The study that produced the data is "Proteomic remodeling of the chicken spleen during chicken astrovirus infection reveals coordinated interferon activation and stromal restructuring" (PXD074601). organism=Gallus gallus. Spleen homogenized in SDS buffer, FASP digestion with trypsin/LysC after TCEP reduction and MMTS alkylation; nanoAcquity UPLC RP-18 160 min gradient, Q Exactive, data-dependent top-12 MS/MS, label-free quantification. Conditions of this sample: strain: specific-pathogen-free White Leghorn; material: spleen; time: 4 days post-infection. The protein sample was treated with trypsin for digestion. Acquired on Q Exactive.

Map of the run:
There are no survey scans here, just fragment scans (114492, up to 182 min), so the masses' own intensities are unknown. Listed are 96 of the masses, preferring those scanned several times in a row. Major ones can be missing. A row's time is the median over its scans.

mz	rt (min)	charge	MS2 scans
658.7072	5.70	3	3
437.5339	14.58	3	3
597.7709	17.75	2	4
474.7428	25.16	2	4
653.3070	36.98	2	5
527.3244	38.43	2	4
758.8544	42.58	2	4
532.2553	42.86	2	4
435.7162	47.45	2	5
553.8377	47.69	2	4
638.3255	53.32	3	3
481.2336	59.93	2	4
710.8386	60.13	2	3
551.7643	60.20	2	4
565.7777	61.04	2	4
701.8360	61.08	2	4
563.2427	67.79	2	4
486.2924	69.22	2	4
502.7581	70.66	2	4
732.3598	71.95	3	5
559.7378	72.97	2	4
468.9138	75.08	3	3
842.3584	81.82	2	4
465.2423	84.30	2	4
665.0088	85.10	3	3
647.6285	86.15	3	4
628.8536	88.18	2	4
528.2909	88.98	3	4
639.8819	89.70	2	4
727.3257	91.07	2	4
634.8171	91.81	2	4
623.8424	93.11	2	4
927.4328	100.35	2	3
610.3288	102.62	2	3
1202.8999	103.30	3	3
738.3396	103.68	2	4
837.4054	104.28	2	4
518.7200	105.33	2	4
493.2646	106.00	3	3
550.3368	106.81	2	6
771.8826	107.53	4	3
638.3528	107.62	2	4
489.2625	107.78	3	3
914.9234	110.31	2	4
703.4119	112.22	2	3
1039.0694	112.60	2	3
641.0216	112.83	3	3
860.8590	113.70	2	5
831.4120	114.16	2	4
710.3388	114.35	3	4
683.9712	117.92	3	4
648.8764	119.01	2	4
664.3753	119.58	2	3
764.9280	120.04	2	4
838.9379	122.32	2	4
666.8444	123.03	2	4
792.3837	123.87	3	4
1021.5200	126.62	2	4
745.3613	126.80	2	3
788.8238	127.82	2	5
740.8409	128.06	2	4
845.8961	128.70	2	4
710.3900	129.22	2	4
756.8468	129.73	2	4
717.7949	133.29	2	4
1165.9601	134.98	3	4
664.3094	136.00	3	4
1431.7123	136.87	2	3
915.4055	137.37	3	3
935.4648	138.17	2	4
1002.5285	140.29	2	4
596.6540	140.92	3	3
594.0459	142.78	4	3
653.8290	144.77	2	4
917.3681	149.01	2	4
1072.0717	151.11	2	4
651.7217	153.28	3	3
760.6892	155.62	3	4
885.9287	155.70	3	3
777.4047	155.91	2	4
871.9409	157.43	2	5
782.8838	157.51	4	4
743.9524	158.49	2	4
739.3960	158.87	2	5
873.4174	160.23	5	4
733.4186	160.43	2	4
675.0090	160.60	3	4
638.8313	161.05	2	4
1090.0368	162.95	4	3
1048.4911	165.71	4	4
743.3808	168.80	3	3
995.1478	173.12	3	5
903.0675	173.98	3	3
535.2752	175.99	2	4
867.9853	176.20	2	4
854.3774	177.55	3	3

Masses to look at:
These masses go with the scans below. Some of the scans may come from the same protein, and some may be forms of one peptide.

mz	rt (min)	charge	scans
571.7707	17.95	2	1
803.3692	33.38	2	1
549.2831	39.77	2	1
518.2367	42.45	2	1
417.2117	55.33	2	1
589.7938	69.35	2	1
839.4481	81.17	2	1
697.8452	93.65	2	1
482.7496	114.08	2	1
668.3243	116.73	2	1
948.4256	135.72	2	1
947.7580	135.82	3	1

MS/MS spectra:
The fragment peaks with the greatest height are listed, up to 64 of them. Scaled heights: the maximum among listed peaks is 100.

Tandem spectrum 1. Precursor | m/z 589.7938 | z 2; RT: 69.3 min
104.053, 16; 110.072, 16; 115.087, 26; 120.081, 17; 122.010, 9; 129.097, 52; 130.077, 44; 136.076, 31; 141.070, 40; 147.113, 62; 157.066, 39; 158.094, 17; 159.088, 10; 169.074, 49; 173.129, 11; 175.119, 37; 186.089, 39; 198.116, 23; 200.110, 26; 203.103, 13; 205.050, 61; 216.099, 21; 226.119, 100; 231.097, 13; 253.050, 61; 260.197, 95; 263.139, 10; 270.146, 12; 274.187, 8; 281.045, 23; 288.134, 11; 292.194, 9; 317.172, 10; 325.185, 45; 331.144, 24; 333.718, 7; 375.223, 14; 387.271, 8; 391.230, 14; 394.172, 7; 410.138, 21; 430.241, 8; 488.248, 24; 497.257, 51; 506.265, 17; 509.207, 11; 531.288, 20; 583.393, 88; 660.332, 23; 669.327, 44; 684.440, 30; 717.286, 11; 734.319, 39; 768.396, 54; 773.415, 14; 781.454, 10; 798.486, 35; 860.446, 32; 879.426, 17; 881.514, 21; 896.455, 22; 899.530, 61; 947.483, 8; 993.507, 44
Explained peaks:
147.113 y1 +K
260.197 y2 +I
375.223 y3 +D
506.265 y4 +M
669.327 y5 +Y
768.396 y6 +V
896.455 y7 +Q
993.507 y8 +P
497.257 y8(2+)
186.089 b2 +AN
879.426 y7-NH3
394.172 b4-NH3
158.094 a2
325.185 internal PQV
410.138 internal YMD
488.248 internal PQVY
509.207 internal VYMD
734.319 internal PQVYMD
104.053 imm M
136.076 imm Y
Candidate: ANPQVYMDIK
Confidence: 90%
Alternative assignments: none
Source protein: Peptidyl-prolyl cis-trans isomerase E (PPIE, A0A8V0Z3A2)

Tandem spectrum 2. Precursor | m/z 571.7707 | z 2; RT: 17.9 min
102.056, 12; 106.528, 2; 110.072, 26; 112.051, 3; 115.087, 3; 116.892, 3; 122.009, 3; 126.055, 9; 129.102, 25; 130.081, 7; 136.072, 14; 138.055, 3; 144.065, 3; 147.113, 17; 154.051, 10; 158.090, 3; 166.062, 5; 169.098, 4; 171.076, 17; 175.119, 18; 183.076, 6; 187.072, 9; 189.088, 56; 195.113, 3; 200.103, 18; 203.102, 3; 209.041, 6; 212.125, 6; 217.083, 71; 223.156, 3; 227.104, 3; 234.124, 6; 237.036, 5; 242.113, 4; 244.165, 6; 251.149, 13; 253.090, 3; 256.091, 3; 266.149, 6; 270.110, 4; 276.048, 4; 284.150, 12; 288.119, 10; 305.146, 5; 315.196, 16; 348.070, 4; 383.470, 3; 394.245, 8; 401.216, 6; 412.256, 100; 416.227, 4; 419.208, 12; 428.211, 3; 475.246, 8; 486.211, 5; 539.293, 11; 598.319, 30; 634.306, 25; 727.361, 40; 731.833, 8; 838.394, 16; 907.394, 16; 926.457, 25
Explained peaks:
147.113 y1 +K
412.256 y4 +PPA
598.319 y6 +GE
727.361 y7 +E
428.211 y8(2+) +Q
926.457 y9 +A
217.083 b2 +SE
288.119 b3 +A
129.102 y1-H2O
394.245 y4-H2O
838.394 y8-NH3
419.208 y8-H2O(2+)
270.110 b3-H2O
189.088 a2
169.098 internal PA
187.072 internal EG
195.113 internal PP
200.103 internal AQ
227.104 internal EP
266.149 internal PPA
102.056 imm E
Candidate: SEAQEGEPPAK
Confidence: 99%
Alternative assignments: none
Source protein: Peptidyl-prolyl cis-trans isomerase E (PPIE, A0A8V0Z3A2)

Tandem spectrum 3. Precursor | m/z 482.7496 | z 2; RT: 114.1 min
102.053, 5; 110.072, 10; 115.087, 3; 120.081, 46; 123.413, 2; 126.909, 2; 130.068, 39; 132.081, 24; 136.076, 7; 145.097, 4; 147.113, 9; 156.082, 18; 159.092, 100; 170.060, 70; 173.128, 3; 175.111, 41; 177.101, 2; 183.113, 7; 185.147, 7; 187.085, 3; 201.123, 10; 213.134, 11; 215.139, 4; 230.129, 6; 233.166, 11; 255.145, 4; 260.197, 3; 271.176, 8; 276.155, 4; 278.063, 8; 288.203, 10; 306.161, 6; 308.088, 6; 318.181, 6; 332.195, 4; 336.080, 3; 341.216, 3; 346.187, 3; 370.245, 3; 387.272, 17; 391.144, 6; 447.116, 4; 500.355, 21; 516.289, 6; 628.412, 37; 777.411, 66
Explained peaks:
288.203 y2 +LR
387.272 y3 +V
500.355 y4 +I
628.412 y5 +Q
777.411 y6 +C(mmts)
336.080 b2 +WC(mmts)
271.176 y2-NH3
370.245 y3-NH3
447.116 b3-NH3
308.088 a2
278.063 internal C(mmts)Q
341.216 internal QIV
391.144 internal C(mmts)QI
159.092 imm W
Candidate: WC(mmts)QIVLR via the M+1 peak
Confidence: 99%
Alternative assignments: none
Source protein: Aminopeptidase B (RNPEP, A0A8V1A0A4)

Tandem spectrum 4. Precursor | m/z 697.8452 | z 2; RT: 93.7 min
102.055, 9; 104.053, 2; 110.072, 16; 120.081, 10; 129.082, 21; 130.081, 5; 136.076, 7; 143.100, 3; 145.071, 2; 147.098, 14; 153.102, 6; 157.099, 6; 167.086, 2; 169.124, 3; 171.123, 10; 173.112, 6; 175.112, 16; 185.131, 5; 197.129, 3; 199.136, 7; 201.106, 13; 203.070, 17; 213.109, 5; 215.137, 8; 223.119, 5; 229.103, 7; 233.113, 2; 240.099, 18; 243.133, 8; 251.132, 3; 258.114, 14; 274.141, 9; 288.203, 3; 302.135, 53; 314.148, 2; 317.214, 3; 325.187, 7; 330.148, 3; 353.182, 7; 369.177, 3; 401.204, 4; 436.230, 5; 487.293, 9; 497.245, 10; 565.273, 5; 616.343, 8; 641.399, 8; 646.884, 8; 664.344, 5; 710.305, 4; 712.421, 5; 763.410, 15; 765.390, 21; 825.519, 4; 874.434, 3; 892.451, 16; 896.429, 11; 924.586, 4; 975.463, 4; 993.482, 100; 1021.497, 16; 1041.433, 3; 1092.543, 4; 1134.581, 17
Explained peaks:
436.230 y3 +NFR
565.273 y4 +E
664.344 y5 +V
765.390 y6 +T
896.429 y7 +M
993.482 y8 +P
497.245 y8(2+)
1092.543 y9 +V
302.135 b3 +SDV
401.204 b4 +V
975.463 y8-H2O
274.141 a3
197.129 internal VP
201.106 internal PM-CO
229.103 internal PM
330.148 internal PMT
102.055 imm E
104.053 imm M
120.081 imm F
Candidate: SDVVPMTVENFR via the M+1 peak
Confidence: 99%
Alternative assignments: none
Source protein: Peptidyl-prolyl cis-trans isomerase E (PPIE, A0A8V0Z3A2)

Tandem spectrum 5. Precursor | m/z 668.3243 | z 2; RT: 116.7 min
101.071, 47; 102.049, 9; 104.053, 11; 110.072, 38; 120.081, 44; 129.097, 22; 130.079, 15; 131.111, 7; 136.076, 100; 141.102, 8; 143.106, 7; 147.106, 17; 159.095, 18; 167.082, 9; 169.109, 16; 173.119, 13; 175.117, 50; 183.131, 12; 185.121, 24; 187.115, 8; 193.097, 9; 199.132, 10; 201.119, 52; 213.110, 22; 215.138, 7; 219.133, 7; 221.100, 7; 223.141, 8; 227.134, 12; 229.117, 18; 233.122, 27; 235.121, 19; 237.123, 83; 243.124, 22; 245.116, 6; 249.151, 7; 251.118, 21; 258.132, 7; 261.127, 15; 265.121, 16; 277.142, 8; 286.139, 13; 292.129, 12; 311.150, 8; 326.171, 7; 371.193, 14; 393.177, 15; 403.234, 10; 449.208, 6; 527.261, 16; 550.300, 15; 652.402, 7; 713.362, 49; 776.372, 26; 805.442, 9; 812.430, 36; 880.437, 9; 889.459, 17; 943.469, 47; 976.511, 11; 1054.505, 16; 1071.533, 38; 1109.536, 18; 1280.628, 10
Explained peaks:
175.117 y1 +R
403.234 y3 +LD
550.300 y4 +F
713.362 y5 +Y
812.430 y6 +V
943.469 y7 +M
1071.533 y8 +Q
265.121 b2 +TY
393.177 b3 +Q
1054.505 y8-NH3
527.261 y8-H2O(2+)
237.123 a2
229.117 internal LD
292.129 internal YQ
101.071 imm Q
104.053 imm M
120.081 imm F
136.076 imm Y
Candidate: TYQMVYFLDR
Confidence: 99%
Alternative assignments: none
Source protein: Aminopeptidase B (RNPEP, A0A8V1A0A4)

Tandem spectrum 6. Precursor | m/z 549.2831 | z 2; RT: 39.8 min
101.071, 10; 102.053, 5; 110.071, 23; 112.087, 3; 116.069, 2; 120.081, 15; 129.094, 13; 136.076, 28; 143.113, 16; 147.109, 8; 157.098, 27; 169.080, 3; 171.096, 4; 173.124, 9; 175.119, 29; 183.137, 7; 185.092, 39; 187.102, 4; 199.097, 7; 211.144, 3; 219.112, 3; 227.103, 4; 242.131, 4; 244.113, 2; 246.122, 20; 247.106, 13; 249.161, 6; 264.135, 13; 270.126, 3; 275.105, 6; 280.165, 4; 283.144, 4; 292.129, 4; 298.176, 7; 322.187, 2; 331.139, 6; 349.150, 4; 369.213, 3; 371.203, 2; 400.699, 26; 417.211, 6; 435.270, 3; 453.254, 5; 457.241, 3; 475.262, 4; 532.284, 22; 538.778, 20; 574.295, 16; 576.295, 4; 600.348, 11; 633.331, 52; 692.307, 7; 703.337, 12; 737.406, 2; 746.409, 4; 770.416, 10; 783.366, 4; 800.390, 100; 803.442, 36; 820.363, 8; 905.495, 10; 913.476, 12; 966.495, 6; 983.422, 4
Explained peaks:
175.119 y1 +R
574.295 y5
703.337 y6 +E
800.390 y7 +P
400.699 y7(2+)
913.476 y8 +L
457.241 y8(2+)
185.092 b2 +SP
298.176 b3 +L
783.366 y7-NH3
280.165 b3-H2O
157.098 a2
112.087 imm R-NH3
Candidate: SPLPEGNVER
Confidence: 99%
Alternative assignments: none
Source protein: Aminopeptidase B (RNPEP, A0A8V1A0A4)
Likely also present: QYGITGSNVR, charge 2, m/z 547.78; its peaks: b2 292.129, b3 349.150, y4 475.262, y5 532.284, y6 633.331, y8 803.442, y9 966.495

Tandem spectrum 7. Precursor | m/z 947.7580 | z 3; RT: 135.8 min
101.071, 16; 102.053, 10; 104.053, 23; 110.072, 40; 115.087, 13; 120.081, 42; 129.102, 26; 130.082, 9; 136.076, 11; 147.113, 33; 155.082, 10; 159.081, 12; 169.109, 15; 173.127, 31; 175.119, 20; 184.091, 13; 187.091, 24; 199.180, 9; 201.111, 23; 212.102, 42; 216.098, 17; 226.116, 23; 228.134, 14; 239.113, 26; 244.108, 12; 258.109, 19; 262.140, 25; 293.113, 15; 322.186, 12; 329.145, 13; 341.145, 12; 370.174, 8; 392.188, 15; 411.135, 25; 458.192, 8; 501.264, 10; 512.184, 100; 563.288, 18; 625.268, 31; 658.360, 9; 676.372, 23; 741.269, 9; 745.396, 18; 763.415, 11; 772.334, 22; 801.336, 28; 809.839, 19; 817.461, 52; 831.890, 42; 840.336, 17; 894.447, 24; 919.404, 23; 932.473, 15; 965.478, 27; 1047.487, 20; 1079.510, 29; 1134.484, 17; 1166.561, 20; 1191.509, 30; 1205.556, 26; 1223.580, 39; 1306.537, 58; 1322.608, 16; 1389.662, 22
Explained peaks:
147.113 y1 +K
262.140 y2 +D
411.135 y3 +C(mmts)
512.184 y4 +T
625.268 y5 +I
772.334 y6 +F
919.404 y7 +F
1134.484 y9 +SQ
1191.509 y10 +G
1306.537 y11 +N(deam)
809.839 y14(2+) +PNT
239.113 b2 +HT
563.288 b6
676.372 b7 +L
763.415 b8 +S
894.447 b9 +M
965.478 b10 +A
1079.510 b11 +N
1166.561 b12 +S
1223.580 b13 +G
129.102 y1-H2O
801.336 y14-NH3(2+)
658.360 b7-H2O
745.396 b8-H2O
1205.556 b13-H2O
155.082 internal GP
212.102 internal PN
216.098 internal NT
370.174 internal GPNT
101.071 imm Q
104.053 imm M
110.072 imm H
120.081 imm F
Candidate: HTGPGLLSMANSGPNTN(deam)GSQFFITC(mmts)DK
Confidence: 90%
Alternative assignments: none
Source protein: Peptidyl-prolyl cis-trans isomerase E (PPIE, A0A8V0Z3A2)

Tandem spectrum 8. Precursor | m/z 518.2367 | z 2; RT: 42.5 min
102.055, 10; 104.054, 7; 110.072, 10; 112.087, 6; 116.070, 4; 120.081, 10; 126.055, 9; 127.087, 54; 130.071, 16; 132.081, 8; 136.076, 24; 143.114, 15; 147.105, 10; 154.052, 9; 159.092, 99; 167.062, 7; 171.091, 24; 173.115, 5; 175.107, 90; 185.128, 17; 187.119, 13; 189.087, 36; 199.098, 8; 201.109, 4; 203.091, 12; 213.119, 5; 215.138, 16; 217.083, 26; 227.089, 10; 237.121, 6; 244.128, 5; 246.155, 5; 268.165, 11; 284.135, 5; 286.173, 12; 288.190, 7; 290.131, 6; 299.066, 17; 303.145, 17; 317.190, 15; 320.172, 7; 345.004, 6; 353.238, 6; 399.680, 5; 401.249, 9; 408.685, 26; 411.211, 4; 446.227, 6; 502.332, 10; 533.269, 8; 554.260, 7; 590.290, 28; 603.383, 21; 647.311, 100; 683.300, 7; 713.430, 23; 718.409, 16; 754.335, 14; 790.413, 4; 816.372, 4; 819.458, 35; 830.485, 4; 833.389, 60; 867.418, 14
Explained peaks:
246.155 y2 +AR
317.190 y3 +A
533.269 y5 +SE
590.290 y6 +G
647.311 y7 +G
833.389 y8 +W
816.372 y8-NH3
408.685 y8-NH3(2+)
102.055 imm E
104.054 imm M
112.087 imm R-NH3
159.092 imm W
Candidate: AMWGGSEAAR
Confidence: 99%
Alternative assignments: none
Source protein: Aminopeptidase B (RNPEP, A0A8V1A0A4)
Likely also present: SETDTTLIR, charge 2, m/z 518.27; its peaks: b2 217.083, y4 502.332, y5 603.383, y6 718.409, y7 819.458

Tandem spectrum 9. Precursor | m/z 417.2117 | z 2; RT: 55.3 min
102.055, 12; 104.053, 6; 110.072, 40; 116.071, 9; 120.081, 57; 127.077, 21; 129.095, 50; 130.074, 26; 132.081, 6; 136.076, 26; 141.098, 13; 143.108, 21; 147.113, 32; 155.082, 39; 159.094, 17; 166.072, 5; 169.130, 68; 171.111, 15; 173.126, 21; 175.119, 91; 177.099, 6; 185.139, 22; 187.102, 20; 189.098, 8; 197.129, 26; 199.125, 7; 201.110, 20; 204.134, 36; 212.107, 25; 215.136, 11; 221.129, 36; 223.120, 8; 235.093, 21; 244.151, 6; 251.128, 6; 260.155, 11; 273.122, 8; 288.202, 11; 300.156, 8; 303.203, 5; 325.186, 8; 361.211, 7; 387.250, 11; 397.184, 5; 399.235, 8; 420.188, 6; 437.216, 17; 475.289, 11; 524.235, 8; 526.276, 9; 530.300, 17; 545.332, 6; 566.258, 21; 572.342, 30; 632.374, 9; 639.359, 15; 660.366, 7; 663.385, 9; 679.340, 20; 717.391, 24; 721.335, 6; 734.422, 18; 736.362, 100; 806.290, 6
Explained peaks:
175.119 y1 +R
437.216 y3 +FD
566.258 y4 +E
679.340 y5 +L
736.362 y6 +G
155.082 b2 +PG
273.122 y2-NH3
420.188 y3-NH3
300.156 internal GLE
102.055 imm E
120.081 imm F
Candidate: PGLEFDR
Confidence: 98%
Alternative assignments: none
Source protein: Aminopeptidase B (RNPEP, A0A8V1A0A4)

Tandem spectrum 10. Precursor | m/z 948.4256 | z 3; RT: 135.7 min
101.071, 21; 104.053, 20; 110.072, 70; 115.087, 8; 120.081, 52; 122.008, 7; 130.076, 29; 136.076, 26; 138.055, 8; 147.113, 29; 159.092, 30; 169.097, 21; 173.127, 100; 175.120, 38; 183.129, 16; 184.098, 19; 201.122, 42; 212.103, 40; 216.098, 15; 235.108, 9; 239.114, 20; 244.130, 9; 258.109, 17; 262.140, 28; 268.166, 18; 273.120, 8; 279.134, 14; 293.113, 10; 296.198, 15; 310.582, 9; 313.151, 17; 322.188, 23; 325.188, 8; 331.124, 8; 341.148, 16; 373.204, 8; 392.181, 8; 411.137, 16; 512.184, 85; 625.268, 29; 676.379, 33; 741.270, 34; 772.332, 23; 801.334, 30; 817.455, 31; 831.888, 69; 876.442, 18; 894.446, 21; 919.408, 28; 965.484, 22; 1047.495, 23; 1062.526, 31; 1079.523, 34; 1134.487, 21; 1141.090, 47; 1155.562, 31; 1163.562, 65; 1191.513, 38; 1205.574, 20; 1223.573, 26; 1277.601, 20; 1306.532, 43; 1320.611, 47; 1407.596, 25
Explained peaks:
147.113 y1 +K
262.140 y2 +D
411.137 y3 +C(mmts)
512.184 y4 +T
625.268 y5 +I
772.332 y6 +F
919.408 y7 +F
1134.487 y9 +SQ
1191.513 y10 +G
1306.532 y11 +N(deam)
1407.596 y12 +T
239.114 b2 +HT
676.379 b7
894.446 b9 +SM
965.484 b10 +A
1079.523 b11 +N
1223.573 b13 +SG
1320.611 b14 +P
244.130 y2-H2O
801.334 y14-NH3(2+)
373.204 b8-H2O(2+)
876.442 b9-H2O
1205.574 b13-H2O
173.127 internal LS-CO
201.122 internal LS
212.103 internal PN
216.098 internal NT
268.166 internal PGL
273.120 internal ANS
313.151 internal PNT
325.188 internal GPGL
331.124 internal NTN(deam)
101.071 imm Q
104.053 imm M
110.072 imm H
120.081 imm F
Candidate: HTGPGLLSMANSGPNTN(deam)GSQFFITC(mmts)DK via the M+2 peak
Confidence: 90%
Alternative assignments: none
Source protein: Peptidyl-prolyl cis-trans isomerase E (PPIE, A0A8V0Z3A2)

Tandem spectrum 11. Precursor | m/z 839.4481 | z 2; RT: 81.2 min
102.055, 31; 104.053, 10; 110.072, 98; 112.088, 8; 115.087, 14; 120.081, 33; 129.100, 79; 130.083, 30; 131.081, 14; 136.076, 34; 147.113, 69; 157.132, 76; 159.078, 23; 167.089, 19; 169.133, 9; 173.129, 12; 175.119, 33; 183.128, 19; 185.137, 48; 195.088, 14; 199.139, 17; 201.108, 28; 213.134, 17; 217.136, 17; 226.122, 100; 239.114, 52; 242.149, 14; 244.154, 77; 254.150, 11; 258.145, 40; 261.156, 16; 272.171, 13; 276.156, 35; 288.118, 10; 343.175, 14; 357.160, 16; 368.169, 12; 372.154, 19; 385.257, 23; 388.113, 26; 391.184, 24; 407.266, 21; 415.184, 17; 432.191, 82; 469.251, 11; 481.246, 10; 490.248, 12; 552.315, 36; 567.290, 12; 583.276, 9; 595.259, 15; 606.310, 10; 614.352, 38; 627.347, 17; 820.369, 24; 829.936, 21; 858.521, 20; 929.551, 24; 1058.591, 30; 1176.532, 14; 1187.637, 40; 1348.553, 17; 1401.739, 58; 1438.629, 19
Explained peaks:
147.113 y1 +K
276.156 y2 +E
391.184 y3 +D
490.248 y4 +V
858.521 b8
929.551 b9 +A
1058.591 b10 +E
1187.637 b11 +E
1401.739 b13 +VD
258.145 y2-H2O
829.936 prec-H2O(2+)
242.149 internal GLA
102.055 imm E
112.088 imm R-NH3
136.076 imm Y
Candidate: RVLYVGGLAEEVDEK via the M+1 peak
Confidence: 99%
Alternative assignments: none
Source protein: Peptidyl-prolyl cis-trans isomerase E (PPIE, A0A8V0Z3A2)

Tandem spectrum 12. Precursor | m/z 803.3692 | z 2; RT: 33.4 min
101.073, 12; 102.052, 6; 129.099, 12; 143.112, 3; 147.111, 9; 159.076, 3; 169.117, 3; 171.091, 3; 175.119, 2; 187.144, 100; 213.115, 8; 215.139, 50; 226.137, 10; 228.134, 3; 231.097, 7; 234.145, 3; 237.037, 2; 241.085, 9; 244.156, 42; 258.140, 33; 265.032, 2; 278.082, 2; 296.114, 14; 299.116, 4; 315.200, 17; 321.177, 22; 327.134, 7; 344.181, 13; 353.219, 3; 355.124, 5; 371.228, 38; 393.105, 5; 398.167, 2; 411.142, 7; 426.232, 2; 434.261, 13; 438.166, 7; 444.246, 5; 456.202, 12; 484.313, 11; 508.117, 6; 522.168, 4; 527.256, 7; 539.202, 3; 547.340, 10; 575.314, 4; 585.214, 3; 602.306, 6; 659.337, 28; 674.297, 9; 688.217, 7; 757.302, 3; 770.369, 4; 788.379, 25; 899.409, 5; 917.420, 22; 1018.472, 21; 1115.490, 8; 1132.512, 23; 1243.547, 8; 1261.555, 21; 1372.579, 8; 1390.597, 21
Explained peaks:
147.111 y1 +K
315.200 y3 +AP
444.246 y4 +E
659.337 y7 +GGT
788.379 y8 +E
917.420 y9 +E
1018.472 y10 +T
1132.512 y11 +N
1261.555 y12 +E
1390.597 y13 +E
215.139 b2 +TL
344.181 b3 +E
426.232 y4-H2O
770.369 y8-H2O
899.409 y9-H2O
1115.490 y11-NH3
1243.547 y12-H2O
1372.579 y13-H2O
187.144 a2
159.076 internal GT
231.097 internal TE
Candidate: TLEENTEEGGTEAPK via the M+1 peak
Confidence: 99%
Alternative assignments: none
Source protein: Peptidyl-prolyl cis-trans isomerase E (PPIE, A0A8V0Z3A2)

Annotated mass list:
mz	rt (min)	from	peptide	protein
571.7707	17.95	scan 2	SEAQEGEPPAK	PPIE
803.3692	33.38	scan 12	TLEENTEEGGTEAPK via the M+1 peak	PPIE
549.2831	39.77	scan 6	SPLPEGNVER	RNPEP
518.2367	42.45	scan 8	AMWGGSEAAR	RNPEP
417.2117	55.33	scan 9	PGLEFDR	RNPEP
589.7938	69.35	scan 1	ANPQVYMDIK	PPIE
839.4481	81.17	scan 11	RVLYVGGLAEEVDEK via the M+1 peak	PPIE
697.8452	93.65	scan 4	SDVVPMTVENFR via the M+1 peak	PPIE
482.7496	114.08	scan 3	WC(mmts)QIVLR via the M+1 peak	RNPEP
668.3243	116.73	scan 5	TYQMVYFLDR	RNPEP
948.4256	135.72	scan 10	HTGPGLLSMANSGPNTN(deam)GSQFFITC(mmts)DK via the M+2 peak	PPIE
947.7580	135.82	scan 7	HTGPGLLSMANSGPNTN(deam)GSQFFITC(mmts)DK	PPIE

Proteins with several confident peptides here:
- Scans 1, 2, 4, 7, 10, 11 and 12: 6 peptides of Peptidyl-prolyl cis-trans isomerase E (PPIE, A0A8V0Z3A2). These scans cover residues 6-20, 109-134, 138-147, 162-173 and 228-254 of its 301 residues.
- Scans 3, 5, 6, 8 and 9: 5 peptides of Aminopeptidase B (RNPEP, A0A8V1A0A4). These scans cover residues 460-466, 517-526, 531-540, 560-566 and 595-604 of its 636 residues.